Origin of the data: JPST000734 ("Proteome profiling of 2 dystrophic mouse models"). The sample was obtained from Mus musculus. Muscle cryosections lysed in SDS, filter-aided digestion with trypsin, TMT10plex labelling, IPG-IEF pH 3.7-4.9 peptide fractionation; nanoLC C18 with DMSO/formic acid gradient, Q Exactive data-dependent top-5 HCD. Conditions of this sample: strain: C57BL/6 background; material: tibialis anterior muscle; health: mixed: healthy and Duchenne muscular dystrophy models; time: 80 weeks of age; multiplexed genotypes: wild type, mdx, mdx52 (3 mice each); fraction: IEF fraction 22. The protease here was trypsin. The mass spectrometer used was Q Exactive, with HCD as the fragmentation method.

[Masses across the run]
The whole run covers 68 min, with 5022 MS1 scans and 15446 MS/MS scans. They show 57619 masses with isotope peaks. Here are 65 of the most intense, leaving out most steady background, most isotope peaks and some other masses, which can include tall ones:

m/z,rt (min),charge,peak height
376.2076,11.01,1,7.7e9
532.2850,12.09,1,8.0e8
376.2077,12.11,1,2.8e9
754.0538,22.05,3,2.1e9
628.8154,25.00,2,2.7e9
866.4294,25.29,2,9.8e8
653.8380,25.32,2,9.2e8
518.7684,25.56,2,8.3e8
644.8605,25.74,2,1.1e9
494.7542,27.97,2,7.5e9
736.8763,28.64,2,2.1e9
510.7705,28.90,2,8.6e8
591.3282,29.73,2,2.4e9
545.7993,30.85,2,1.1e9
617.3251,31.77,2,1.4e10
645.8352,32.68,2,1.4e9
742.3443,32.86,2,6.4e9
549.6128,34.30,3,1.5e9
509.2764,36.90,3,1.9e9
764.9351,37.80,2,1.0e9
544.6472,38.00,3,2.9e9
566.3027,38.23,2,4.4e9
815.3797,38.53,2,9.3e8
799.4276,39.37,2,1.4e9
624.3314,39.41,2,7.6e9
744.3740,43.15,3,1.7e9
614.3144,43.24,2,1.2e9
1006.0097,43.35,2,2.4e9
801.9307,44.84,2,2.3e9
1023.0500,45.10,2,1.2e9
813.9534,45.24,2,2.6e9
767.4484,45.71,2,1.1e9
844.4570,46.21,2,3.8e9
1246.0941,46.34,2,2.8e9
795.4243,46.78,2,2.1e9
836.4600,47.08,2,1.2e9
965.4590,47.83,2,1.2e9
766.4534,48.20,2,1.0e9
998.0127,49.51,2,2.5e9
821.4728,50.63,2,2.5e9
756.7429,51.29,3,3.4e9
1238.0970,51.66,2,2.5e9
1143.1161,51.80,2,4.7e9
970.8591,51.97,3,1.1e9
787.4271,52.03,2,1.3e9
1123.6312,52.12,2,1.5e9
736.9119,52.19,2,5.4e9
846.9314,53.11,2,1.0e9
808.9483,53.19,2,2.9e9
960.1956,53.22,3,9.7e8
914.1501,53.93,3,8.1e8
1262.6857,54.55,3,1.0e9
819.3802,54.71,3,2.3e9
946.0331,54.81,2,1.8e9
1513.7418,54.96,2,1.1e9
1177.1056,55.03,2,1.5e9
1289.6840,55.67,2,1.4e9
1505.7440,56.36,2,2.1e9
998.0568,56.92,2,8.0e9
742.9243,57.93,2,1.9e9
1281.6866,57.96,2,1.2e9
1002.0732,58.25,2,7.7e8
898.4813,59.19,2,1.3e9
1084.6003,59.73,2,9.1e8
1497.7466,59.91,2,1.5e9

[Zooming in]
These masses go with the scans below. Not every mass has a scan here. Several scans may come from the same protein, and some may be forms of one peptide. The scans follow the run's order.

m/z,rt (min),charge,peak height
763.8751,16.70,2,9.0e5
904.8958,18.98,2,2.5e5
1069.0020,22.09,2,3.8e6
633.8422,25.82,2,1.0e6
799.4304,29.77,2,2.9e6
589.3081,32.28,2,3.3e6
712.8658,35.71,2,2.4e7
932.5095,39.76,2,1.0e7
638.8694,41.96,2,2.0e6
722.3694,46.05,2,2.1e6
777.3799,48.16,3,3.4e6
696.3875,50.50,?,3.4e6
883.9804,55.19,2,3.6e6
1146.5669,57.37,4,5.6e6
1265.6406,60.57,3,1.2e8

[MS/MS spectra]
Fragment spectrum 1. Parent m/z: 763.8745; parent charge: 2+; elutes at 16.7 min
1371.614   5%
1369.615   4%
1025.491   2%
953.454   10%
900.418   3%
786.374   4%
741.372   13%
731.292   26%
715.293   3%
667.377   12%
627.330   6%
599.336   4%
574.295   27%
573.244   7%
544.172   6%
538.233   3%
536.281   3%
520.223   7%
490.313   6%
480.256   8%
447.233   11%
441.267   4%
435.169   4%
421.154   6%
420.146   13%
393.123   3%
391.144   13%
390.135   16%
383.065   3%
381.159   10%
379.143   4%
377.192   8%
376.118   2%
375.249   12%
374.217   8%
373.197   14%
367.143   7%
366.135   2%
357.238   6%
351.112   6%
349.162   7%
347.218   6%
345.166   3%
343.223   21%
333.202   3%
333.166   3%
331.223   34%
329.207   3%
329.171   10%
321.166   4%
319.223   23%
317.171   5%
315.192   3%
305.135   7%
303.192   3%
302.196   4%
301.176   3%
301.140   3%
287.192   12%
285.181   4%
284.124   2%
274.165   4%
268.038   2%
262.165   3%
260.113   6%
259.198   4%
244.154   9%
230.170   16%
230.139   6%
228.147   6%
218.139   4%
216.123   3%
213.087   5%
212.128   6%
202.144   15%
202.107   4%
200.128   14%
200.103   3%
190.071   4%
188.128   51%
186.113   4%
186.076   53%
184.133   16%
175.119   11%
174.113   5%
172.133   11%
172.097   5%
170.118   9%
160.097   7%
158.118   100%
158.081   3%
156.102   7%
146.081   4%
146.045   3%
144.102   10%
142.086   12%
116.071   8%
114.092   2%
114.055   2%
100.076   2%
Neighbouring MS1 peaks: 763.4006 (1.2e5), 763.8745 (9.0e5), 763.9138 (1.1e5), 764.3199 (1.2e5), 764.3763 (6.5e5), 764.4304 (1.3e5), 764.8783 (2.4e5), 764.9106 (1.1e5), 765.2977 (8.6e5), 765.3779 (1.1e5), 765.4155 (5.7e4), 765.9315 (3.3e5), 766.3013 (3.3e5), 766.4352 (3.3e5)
Peak assignments: 175.119 [y1], 230.170 [cleaved tag], 259.198 [a1], 287.192 [b1], 345.166 [y6^2+], 374.217 [y3], 441.267 [b3], 574.295 [y5], 599.336 [a5], 627.330 [b5], 741.372 [b6], 786.374 [y7], 900.418 [y8], 953.454 [b8]
Assignment: [TMT6plex]-GPGGENPDAEAQR
ID confidence: 90%
Competing matches: none
From: Proline rich basic protein 1 (Prob1, A0A087WR45)

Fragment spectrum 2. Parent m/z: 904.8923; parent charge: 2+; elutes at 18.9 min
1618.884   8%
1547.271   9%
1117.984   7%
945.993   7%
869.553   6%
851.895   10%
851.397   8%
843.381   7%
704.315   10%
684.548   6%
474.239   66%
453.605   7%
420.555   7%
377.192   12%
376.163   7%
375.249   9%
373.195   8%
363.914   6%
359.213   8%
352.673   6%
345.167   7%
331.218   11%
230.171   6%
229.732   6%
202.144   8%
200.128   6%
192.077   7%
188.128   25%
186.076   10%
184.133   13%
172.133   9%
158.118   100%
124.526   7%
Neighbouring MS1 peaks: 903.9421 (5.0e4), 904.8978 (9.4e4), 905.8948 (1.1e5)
Peak assignments: -
Assignment: no reliable match

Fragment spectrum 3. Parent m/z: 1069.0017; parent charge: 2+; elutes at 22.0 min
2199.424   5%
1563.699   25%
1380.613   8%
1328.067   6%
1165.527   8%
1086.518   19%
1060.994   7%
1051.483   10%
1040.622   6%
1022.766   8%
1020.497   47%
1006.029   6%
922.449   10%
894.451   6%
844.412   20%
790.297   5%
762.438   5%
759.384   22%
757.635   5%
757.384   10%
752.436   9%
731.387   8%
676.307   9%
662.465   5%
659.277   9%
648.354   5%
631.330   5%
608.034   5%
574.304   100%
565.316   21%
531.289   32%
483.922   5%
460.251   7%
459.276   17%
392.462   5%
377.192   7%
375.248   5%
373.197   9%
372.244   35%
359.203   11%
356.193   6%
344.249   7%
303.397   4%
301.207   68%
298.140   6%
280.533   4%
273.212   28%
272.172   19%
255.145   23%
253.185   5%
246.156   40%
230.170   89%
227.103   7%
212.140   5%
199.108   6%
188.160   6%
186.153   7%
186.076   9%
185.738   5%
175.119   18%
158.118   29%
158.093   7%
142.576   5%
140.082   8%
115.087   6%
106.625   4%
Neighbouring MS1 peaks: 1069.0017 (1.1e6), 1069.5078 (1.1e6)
Peak assignments: 158.093 [y1-17], 175.119 [y1], 199.108 [int PE-28], 227.103 [int PE], 230.170 [cleaved tag], 255.145 [y2-17], 272.172 [y2], 273.212 [a1], 298.140 [int PEA], 301.207 [b1], 344.249 [a2], 359.203 [y3], 372.244 [b2], 459.276 [b3], 460.251 [y4], 531.289 [y5], 574.304 [b4], 631.330 [b5], 731.387 [a6], 757.384 [y7], 759.384 [b6], 844.412 [y8], 894.451 [a7], 922.449 [b7], 1051.483 [b8], 1086.518 [y10], 1165.527 [b9], 1380.613 [b11], 1563.699 [y14]
Assignment: [TMT6plex]-AASDGQYENQSPEATSPR
ID confidence: 99%
Competing matches: none
From: Tensin-1 (Tns1, E9Q0S6)

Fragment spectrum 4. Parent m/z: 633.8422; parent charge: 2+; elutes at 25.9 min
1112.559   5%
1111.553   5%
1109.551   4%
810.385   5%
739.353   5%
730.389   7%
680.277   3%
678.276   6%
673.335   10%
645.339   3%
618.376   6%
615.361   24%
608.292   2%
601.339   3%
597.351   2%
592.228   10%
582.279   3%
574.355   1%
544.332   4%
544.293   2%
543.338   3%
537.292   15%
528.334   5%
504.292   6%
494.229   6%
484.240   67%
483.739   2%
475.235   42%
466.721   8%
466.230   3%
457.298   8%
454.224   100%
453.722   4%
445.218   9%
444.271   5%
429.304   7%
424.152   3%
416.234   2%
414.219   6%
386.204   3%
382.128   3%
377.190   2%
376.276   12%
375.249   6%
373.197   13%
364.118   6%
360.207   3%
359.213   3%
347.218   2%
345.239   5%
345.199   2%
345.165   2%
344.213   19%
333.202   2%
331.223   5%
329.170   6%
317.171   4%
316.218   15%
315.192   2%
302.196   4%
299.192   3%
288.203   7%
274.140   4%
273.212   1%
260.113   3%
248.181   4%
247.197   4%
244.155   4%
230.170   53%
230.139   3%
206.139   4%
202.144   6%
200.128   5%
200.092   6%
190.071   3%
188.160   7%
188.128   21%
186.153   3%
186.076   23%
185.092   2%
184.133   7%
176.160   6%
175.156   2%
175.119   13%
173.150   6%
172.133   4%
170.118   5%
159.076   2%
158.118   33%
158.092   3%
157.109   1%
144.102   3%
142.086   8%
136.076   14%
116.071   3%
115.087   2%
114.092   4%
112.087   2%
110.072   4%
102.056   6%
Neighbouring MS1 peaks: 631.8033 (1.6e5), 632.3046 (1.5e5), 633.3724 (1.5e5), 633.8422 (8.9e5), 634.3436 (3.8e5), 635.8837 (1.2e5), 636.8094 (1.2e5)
Peak assignments: 110.072 [H immonium], 112.087 [R-17 immonium], 157.109 [y1-18], 158.092 [y1-17], 175.119 [y1], 230.170 [cleaved tag], 316.218 [a1], 344.213 [b1], 429.304 [a2], 453.722 [y8-17^2+], 457.298 [b2], 528.334 [b3], 537.292 [y4], 730.389 [b5], 739.353 [y6], 810.385 [y7]
Assignment: [TMT6plex]-NLADSPQHR
ID confidence: 90%
Competing matches: none
From: Armadillo repeat-containing protein 5 (Armc5, Q5EBP3)

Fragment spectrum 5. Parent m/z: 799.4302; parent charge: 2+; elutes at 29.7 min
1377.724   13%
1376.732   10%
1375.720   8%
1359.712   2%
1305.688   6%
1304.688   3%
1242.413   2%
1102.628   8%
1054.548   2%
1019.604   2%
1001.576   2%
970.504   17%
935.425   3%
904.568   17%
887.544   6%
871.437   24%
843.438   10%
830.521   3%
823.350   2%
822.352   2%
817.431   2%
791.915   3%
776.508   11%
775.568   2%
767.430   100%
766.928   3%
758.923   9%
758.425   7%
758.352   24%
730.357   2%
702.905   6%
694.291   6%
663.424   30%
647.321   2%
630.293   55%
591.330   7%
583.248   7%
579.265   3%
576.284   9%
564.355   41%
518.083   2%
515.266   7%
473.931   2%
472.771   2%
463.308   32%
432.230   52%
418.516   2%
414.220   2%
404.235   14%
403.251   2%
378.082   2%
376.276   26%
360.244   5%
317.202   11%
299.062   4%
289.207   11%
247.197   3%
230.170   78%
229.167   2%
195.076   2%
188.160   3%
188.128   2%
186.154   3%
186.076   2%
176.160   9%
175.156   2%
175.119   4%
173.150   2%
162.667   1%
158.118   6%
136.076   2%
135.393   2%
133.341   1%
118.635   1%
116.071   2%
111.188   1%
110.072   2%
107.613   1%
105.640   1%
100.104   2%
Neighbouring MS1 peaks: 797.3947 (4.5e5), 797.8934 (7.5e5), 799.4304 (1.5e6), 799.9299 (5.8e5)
Peak assignments: 230.170 [cleaved tag], 289.207 [a1], 317.202 [b1], 376.276 [y1], 404.235 [a2], 414.220 [b2-18], 432.230 [b2], 463.308 [y2], 515.266 [b3-64], 564.355 [y3], 579.265 [b3], 630.293 [b4-64], 663.424 [y4], 694.291 [b4], 758.352 [b5-64], 767.430 [prec-64^2+], 776.508 [y5], 822.352 [b5], 823.350 [b5 13C], 871.437 [b6-64], 887.544 [y6-17], 904.568 [y6], 970.504 [b7-64], 1001.576 [y7-18], 1102.628 [y8-64]
Assignment: [TMT6plex]-SDM[Oxidation]DQIVTSK[TMT6plex]
ID confidence: 99%
Competing matches: none
From: Protein Niban 1 (Niban1, Q3UW53)

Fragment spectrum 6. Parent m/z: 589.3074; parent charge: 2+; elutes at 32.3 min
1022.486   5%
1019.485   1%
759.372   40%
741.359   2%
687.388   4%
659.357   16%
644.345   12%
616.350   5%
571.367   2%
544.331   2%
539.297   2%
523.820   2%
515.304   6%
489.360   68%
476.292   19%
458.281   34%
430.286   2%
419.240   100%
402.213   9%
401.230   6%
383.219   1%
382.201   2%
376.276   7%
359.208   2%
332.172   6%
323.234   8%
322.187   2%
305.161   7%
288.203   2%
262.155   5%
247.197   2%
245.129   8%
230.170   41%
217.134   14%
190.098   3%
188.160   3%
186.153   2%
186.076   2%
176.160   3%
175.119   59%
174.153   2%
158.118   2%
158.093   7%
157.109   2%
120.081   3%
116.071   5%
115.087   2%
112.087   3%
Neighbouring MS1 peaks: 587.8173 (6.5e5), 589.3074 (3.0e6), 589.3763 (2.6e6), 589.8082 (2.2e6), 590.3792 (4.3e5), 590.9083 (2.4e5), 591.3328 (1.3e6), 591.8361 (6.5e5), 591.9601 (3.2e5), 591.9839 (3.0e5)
Peak assignments: 112.087 [R-17 immonium], 120.081 [F immonium], 157.109 [y1-18], 158.093 [y1-17], 175.119 [y1], 217.134 [int PF-28], 230.170 [cleaved tag], 245.129 [int PF], 305.161 [y2-17], 322.187 [y2], 401.230 [y3-18], 402.213 [y3-17], 419.240 [y3], 430.286 [a1], 458.281 [b1], 515.304 [b2], 616.350 [a3], 644.345 [b3], 741.359 [b4-18], 759.372 [b4]
Assignment: [TMT6plex]-K[Succinyl]GEDPFR
ID confidence: 90%
Competing matches: none
From: AMP deaminase 1 (Ampd1, Q3V1D3)

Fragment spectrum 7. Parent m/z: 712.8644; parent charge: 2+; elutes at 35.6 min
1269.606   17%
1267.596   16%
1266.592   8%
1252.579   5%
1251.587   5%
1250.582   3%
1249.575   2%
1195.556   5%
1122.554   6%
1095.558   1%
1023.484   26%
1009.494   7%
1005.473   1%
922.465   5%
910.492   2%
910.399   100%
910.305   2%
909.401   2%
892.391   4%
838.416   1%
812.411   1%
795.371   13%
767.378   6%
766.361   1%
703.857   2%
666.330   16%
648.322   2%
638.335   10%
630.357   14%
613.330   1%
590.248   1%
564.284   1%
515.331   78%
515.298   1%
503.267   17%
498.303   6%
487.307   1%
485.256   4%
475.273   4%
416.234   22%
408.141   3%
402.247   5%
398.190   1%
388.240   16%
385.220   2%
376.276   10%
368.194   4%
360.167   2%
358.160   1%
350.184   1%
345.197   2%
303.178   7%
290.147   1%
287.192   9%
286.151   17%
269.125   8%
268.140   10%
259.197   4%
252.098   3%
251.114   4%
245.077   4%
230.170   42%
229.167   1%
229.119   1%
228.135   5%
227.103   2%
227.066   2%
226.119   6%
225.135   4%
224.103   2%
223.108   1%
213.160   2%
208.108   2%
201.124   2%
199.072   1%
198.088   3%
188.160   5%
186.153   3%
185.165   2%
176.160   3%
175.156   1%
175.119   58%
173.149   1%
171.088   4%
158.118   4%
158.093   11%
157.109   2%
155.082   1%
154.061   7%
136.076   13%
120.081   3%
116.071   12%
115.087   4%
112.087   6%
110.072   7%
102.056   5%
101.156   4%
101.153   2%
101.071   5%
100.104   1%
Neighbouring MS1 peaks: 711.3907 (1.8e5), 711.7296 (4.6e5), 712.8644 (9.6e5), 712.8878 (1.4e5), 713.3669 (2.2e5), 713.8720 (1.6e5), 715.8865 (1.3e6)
Peak assignments: 101.071 [Q immonium], 102.056 [E immonium], 112.087 [R-17 immonium], 136.076 [Y immonium], 157.109 [y1-18], 158.093 [y1-17], 175.119 [y1], 185.165 [int LV-28], 201.124 [int DL-28], 213.160 [int LV], 227.066 [int ED-18], 228.135 [int VQ], 229.119 [int DL], 230.170 [cleaved tag], 245.077 [int ED], 259.197 [a1], 286.151 [y2-17], 287.192 [b1], 303.178 [y2], 358.160 [int EDL], 385.220 [y3-17], 388.240 [a2], 402.247 [y3], 408.141 [int YED], 416.234 [b2], 475.273 [a3], 485.256 [b3-18], 498.303 [y4-17], 503.267 [b3], 515.331 [y4], 613.330 [y5-17], 630.357 [y5], 638.335 [a4], 648.322 [b4-18], 666.330 [b4], 703.857 [prec-18^2+], 767.378 [a5], 795.371 [b5], 892.391 [b6-18], 910.399 [b6], 922.465 [y7], 1005.473 [b7-18], 1009.494 [y8], 1023.484 [b7], 1122.554 [b8]
Assignment: [TMT6plex]-GESYEDLVQR
ID confidence: 99%
Competing matches: none
From: 6-phosphofructo-2-kinase/fructose-2,6-bisphosphatase 1 (Pfkfb1, P70266) (or a close relative)

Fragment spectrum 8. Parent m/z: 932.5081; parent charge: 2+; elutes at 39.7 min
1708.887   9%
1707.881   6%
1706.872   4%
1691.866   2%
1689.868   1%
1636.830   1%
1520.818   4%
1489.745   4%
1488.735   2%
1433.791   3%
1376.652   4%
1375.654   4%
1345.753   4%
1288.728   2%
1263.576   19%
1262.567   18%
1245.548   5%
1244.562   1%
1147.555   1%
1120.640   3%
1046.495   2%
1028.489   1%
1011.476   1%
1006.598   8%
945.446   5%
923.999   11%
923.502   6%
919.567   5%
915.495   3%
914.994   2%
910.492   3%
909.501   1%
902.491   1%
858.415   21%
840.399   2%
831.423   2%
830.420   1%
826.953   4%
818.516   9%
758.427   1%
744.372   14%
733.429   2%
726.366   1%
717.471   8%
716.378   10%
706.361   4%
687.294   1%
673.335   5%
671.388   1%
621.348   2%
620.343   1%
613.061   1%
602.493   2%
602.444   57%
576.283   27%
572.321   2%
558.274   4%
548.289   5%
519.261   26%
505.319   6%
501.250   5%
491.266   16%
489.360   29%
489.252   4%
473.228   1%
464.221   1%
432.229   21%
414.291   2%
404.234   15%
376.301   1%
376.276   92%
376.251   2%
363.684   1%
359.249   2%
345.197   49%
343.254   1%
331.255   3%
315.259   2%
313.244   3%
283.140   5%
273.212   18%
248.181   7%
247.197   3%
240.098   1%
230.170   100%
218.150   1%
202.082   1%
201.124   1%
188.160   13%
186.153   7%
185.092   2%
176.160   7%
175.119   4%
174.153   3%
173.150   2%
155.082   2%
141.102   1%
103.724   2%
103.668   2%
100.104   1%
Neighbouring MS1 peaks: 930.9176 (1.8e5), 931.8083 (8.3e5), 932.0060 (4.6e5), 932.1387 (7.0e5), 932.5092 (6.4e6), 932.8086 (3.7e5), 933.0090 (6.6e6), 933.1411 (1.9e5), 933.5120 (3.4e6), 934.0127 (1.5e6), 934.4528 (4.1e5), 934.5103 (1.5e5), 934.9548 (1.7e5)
Peak assignments: 155.082 [int GP], 202.082 [int NS], 230.170 [cleaved tag], 283.140 [int PAN], 345.197 [b1], 359.249 [y1-17], 376.276 [y1], 404.234 [a2], 432.229 [b2], 489.360 [y2], 491.266 [a3], 501.250 [b3-18], 519.261 [b3], 548.289 [a4], 558.274 [b4-18], 576.283 [b4], 602.444 [y3], 673.335 [b5], 716.378 [a6], 717.471 [y4], 726.366 [b6-18], 744.372 [b6], 818.516 [y5], 830.420 [a7], 840.399 [b7-18], 858.415 [b7], 919.567 [y6], 923.502 [prec-18^2+], 923.999 [prec-17^2+], 945.446 [b8], 1006.598 [y7], 1028.489 [b9-18], 1046.495 [b9], 1120.640 [y8], 1244.562 [b11-18], 1245.548 [b11-17], 1262.567 [b11], 1263.576 [b11 13C], 1288.728 [y10], 1345.753 [y11], 1375.654 [b12], 1376.652 [b12 13C], 1488.735 [b13]
Assignment: [TMT6plex]-DSSGPANSTTDLLK[TMT6plex]
ID confidence: 99%
Competing matches: none
From: Tensin-1 (Tns1, E9Q0S6)

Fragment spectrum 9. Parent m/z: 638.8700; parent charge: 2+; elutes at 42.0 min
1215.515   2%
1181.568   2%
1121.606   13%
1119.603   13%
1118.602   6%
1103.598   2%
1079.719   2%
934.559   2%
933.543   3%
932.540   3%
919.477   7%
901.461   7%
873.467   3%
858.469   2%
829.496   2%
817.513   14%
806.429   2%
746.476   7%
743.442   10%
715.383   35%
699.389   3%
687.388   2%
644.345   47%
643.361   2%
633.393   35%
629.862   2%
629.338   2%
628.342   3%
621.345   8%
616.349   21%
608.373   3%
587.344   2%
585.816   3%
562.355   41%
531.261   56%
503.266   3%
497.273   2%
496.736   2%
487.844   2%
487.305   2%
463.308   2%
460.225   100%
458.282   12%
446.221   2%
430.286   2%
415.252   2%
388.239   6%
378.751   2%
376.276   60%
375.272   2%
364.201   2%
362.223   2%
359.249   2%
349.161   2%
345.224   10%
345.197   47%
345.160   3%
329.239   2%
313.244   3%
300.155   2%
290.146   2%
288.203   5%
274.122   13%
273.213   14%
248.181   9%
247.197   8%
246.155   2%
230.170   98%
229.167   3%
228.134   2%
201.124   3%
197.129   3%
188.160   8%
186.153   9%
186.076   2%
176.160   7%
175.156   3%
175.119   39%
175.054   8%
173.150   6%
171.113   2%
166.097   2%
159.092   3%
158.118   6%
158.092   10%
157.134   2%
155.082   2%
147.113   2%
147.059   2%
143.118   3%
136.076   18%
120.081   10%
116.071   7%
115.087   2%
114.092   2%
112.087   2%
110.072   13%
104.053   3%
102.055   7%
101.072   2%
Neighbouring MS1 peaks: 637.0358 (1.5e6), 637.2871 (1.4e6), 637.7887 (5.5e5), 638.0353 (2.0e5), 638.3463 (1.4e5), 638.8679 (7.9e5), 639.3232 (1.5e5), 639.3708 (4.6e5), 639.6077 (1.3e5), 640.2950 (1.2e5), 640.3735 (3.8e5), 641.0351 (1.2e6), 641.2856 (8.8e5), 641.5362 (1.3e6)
Peak assignments: 159.092 [W immonium], 230.170 [cleaved tag], 300.155 [int DAI], 345.197 [b1], 359.249 [y1-17], 376.276 [y1], 460.225 [b2], 503.266 [a3], 531.261 [b3], 562.355 [y2], 616.349 [a4], 629.862 [prec-18^2+], 633.393 [y3], 644.345 [b4], 687.388 [a5], 715.383 [b5], 746.476 [y4], 817.513 [y5], 873.467 [a6], 901.461 [b6], 932.540 [y6], 933.543 [y6 13C]
Assignment: [TMT6plex]-DDAIAWK[TMT6plex]
ID confidence: 99%
Competing matches: none
From: Pleckstrin homology domain-containing family B member 1 (Plekhb1, Q9QYE9)

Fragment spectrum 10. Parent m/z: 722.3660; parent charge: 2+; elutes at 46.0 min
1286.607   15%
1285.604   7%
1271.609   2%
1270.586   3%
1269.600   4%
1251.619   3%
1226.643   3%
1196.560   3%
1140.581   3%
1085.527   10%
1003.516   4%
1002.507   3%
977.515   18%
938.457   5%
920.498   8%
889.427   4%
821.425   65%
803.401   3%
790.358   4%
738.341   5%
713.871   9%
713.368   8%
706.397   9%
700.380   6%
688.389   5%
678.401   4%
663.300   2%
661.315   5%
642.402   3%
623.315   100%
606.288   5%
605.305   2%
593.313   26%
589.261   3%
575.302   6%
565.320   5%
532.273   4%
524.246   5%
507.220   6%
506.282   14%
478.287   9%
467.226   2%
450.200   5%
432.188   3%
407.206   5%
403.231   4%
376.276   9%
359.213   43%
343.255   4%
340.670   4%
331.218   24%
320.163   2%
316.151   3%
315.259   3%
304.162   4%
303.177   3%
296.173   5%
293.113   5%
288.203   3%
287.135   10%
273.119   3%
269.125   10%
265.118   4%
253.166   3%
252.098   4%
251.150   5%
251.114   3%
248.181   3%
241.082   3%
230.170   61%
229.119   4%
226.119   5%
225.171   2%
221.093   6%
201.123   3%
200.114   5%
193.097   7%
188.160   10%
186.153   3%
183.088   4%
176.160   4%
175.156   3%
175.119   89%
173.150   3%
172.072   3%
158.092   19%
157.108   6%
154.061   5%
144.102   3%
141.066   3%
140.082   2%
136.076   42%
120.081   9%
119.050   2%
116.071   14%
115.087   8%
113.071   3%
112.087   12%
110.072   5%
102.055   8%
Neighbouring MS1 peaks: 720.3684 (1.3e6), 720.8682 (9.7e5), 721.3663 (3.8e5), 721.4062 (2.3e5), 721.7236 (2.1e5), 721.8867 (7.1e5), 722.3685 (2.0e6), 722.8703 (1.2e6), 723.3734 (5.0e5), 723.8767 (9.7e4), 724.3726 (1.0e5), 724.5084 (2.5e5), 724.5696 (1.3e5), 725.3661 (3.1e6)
Peak assignments: 102.055 [E immonium], 112.087 [R-17 immonium], 120.081 [F immonium], 136.076 [Y immonium], 157.108 [y1-18], 158.092 [y1-17], 175.119 [y1], 193.097 [int GY-28], 201.123 [int SI], 221.093 [int GY], 229.119 [int ID], 230.170 [cleaved tag], 265.118 [int YE-28], 287.135 [y2-17], 293.113 [int YE], 304.162 [y2], 316.151 [int SID], 320.163 [int VGY], 331.218 [a1], 359.213 [b1], 450.200 [y3-17], 467.226 [y3], 478.287 [a2], 506.282 [b2], 507.220 [y4-17], 524.246 [y4], 565.320 [a3], 575.302 [b3-18], 593.313 [b3], 605.305 [y5-18], 606.288 [y5-17], 623.315 [y5], 678.401 [a4], 688.389 [b4-18], 706.397 [b4], 713.368 [prec-18^2+], 713.871 [prec-18^2+ 13C], 738.341 [y6], 821.425 [b5], 920.498 [b6], 938.457 [y8], 977.515 [b7], 1085.527 [y9], 1140.581 [b8], 1251.619 [b9-18]
Assignment: [TMT6plex]-EFSIDVGYER
ID confidence: 90%
Competing matches: none
From: Actin-related protein 3 (Actr3, Q99JY9)

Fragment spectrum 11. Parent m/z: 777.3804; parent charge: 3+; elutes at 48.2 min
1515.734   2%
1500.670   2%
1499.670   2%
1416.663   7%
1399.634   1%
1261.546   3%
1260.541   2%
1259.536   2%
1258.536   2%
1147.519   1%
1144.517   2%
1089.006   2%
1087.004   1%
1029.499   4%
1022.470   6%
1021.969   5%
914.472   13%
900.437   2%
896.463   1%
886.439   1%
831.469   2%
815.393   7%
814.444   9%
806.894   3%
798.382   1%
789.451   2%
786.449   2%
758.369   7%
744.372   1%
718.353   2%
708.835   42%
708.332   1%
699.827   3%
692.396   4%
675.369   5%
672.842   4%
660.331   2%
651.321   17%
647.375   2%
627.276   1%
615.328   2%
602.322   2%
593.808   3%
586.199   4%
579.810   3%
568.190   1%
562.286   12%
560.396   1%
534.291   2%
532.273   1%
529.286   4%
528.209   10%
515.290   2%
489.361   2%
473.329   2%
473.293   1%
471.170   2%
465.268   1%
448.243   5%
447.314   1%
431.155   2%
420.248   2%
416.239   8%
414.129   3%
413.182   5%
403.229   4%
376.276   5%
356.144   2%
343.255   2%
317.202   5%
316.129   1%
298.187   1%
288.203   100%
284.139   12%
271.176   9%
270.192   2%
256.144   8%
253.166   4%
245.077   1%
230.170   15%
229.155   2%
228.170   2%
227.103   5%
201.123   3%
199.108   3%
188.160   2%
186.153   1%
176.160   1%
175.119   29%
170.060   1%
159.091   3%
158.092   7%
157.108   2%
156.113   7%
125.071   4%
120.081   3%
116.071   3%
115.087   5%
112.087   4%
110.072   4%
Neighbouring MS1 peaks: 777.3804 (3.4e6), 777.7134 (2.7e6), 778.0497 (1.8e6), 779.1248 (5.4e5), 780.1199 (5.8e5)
Peak assignments: 112.087 [R-17 immonium], 157.108 [y1-18], 158.092 [y1-17], 159.091 [W immonium], 175.119 [y1], 199.108 [int PE-28], 227.103 [int PE], 230.170 [cleaved tag], 245.077 [int ED], 256.144 [int PW-28], 270.192 [y2-18], 271.176 [y2-17], 284.139 [int PW], 288.203 [y2], 316.129 [int WE], 317.202 [b1], 356.144 [int PEE], 403.229 [y3], 413.182 [int PWE], 416.239 [b5^2+], 420.248 [a2], 431.155 [int WED], 448.243 [b2], 471.170 [int PEED], 528.209 [int PWED], 529.286 [b7^2+], 532.273 [y4], 534.291 [a3], 562.286 [b3], 586.199 [int PEEDD], 593.808 [b8^2+], 647.375 [a4], 651.321 [b9^2+], 675.369 [b4], 699.827 [b10-18^2+], 708.835 [b10^2+], 718.353 [y5], 758.369 [b11^2+], 798.382 [y6-17], 806.894 [b12^2+], 814.444 [b5-17], 831.469 [b5], 896.463 [y7-18], 914.472 [y7], 1021.969 [b15^2+], 1022.470 [b15^2+ 13C], 1029.499 [y8], 1144.517 [y9], 1399.634 [b10-17], 1416.663 [b10], 1499.670 [y12], 1500.670 [y12 13C], 1515.734 [b11]
Assignment: [TMT6plex]-SMNLRPEEDDVPWEDLR
ID confidence: 99%
Competing matches: none
From: N-alpha-acetyltransferase 25, NatB auxiliary subunit (Naa25, Q8BWZ3)

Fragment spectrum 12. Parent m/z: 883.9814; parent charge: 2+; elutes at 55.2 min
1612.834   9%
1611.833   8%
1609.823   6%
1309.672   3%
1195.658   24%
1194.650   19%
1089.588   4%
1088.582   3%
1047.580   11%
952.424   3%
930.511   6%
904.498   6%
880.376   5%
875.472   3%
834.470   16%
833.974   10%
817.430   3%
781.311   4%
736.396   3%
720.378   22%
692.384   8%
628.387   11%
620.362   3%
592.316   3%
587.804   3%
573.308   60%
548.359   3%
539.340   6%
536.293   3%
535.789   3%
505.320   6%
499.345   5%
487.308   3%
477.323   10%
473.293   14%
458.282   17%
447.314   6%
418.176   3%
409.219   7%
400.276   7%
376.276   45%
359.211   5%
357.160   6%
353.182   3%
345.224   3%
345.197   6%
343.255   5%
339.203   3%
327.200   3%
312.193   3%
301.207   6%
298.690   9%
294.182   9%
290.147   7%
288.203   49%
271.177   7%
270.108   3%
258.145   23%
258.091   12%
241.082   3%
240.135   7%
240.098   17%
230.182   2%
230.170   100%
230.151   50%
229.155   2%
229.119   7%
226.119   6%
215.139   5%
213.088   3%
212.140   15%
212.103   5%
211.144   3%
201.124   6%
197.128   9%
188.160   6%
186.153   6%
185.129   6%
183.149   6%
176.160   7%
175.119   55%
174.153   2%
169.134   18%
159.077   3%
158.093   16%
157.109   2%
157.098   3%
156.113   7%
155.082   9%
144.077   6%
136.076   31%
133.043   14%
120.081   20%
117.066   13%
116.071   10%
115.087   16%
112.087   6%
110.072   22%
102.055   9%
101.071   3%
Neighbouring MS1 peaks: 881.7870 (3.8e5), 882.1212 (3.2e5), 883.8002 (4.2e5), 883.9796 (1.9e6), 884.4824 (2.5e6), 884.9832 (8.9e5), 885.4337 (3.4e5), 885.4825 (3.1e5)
Peak assignments: 102.055 [E immonium], 112.087 [R-17 immonium], 120.081 [F immonium], 136.076 [Y immonium], 157.109 [y1-18], 158.093 [y1-17], 175.119 [y1], 230.170 [cleaved tag], 271.177 [y2-17], 288.203 [y2], 294.182 [int PLT-18], 312.193 [int PLT], 458.282 [b1], 535.789 [b7-18^2+], 536.293 [b7-18^2+ 13C], 573.308 [b2], 692.384 [a3], 720.378 [b3], 736.396 [y6], 817.430 [b4], 875.472 [prec-17^2+], 930.511 [b5], 1047.580 [y9], 1088.582 [b7], 1194.650 [y10], 1195.658 [y10 13C], 1309.672 [y11]
Assignment: [TMT6plex]-K[Succinyl]DFPLTGYVELR
ID confidence: 90%
Competing matches: none
From: NADH dehydrogenase [ubiquinone] iron-sulfur protein 3, mitochondrial (Ndufs3, Q9DCT2)

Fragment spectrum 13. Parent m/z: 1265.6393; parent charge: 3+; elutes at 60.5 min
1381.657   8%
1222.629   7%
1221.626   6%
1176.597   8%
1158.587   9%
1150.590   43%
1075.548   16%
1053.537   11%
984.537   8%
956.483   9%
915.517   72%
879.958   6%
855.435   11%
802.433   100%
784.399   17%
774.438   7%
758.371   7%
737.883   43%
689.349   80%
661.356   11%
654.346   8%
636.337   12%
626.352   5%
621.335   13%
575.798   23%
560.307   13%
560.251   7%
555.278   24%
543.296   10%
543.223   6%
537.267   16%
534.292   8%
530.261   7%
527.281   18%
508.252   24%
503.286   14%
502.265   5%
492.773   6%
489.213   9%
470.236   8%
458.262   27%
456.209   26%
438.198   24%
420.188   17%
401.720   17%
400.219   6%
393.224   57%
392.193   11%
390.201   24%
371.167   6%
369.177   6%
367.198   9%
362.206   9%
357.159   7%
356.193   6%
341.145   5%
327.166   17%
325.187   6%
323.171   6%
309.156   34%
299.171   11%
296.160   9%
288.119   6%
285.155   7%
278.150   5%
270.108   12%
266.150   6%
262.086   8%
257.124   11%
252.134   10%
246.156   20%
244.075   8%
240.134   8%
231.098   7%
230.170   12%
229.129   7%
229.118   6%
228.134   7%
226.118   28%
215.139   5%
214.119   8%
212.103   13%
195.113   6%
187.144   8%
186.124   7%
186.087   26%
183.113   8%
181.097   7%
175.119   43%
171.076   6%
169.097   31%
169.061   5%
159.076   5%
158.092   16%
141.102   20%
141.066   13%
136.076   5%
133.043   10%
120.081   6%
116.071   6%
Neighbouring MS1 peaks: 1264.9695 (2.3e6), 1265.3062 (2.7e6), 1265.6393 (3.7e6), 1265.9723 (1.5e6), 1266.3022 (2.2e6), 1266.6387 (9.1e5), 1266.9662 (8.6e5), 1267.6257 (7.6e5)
Peak assignments: -
Assignment: no reliable match

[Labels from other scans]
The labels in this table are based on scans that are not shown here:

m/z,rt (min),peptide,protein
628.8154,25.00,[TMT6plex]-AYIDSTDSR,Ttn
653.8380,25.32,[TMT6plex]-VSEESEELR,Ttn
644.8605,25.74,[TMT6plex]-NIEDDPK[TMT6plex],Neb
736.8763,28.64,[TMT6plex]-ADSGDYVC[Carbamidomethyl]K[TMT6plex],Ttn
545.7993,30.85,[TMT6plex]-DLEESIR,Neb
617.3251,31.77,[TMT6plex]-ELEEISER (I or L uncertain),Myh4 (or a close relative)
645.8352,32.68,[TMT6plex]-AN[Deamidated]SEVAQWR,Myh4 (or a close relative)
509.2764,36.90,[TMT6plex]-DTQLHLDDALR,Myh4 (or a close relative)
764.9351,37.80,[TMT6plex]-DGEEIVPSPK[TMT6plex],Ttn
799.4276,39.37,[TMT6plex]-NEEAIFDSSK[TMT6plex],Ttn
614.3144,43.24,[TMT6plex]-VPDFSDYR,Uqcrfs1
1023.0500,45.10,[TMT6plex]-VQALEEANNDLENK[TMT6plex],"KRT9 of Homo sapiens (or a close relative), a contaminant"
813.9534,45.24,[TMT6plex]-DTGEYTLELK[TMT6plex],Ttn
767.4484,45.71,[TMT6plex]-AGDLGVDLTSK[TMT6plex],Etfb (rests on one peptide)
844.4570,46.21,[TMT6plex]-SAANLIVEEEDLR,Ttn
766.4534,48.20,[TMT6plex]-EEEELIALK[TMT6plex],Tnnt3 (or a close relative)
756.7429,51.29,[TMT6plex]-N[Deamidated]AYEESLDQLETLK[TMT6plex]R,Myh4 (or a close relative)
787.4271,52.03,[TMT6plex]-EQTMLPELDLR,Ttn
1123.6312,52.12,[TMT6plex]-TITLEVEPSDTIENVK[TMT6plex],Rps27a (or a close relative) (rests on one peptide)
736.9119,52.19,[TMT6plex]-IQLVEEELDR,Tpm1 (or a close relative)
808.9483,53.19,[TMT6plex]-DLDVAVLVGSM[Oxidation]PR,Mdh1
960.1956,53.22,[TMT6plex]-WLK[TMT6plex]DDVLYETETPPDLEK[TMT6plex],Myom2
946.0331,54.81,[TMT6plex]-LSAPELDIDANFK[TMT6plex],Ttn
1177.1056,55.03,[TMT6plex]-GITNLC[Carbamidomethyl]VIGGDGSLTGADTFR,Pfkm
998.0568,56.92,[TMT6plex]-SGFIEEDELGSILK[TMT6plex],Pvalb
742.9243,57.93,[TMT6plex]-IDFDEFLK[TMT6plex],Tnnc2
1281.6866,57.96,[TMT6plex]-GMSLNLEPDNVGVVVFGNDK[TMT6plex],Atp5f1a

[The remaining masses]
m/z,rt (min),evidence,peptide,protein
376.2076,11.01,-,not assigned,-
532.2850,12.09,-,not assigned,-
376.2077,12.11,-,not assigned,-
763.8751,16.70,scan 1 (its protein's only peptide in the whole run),[TMT6plex]-GPGGENPDAEAQR,Prob1 (rests on one peptide)
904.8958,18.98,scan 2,not assigned,-
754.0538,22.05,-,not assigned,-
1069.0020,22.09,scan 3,[TMT6plex]-AASDGQYENQSPEATSPR,Tns1
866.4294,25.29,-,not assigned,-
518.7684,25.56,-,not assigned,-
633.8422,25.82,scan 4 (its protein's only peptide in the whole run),[TMT6plex]-NLADSPQHR,Armc5 (rests on one peptide)
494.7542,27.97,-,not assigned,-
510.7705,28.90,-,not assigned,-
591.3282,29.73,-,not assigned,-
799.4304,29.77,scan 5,[TMT6plex]-SDM[Oxidation]DQIVTSK[TMT6plex],Niban1
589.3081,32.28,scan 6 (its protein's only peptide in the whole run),[TMT6plex]-K[Succinyl]GEDPFR,Ampd1 (rests on one peptide)
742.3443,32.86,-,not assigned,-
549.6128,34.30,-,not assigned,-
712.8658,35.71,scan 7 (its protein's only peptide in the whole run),[TMT6plex]-GESYEDLVQR,Pfkfb1 (or a close relative) (rests on one peptide)
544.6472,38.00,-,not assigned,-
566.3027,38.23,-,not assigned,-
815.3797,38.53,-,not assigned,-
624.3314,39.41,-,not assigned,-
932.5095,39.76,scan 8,[TMT6plex]-DSSGPANSTTDLLK[TMT6plex],Tns1
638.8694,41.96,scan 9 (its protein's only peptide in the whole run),[TMT6plex]-DDAIAWK[TMT6plex],Plekhb1 (rests on one peptide)
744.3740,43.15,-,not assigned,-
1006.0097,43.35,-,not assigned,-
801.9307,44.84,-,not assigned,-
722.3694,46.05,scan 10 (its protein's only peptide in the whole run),[TMT6plex]-EFSIDVGYER,Actr3 (rests on one peptide)
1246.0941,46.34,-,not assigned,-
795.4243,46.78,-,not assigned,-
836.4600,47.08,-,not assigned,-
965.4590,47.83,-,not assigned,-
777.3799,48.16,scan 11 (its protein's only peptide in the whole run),[TMT6plex]-SMNLRPEEDDVPWEDLR,Naa25 (rests on one peptide)
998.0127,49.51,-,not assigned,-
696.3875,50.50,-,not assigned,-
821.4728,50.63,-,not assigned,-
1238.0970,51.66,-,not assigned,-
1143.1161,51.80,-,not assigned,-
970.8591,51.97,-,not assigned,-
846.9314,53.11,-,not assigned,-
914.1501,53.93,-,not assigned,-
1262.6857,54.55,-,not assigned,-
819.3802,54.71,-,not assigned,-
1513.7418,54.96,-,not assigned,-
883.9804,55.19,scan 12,[TMT6plex]-K[Succinyl]DFPLTGYVELR,Ndufs3
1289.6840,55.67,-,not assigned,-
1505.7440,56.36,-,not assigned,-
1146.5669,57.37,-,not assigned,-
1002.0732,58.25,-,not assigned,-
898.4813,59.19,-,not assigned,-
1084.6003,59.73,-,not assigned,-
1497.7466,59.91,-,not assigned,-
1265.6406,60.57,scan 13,not assigned,-

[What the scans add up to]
- Scans 3 and 8: 2 peptides of Tensin-1 (Tns1, E9Q0S6). These scans cover residues 1052-1069 and 1734-1747 of its 1888 residues.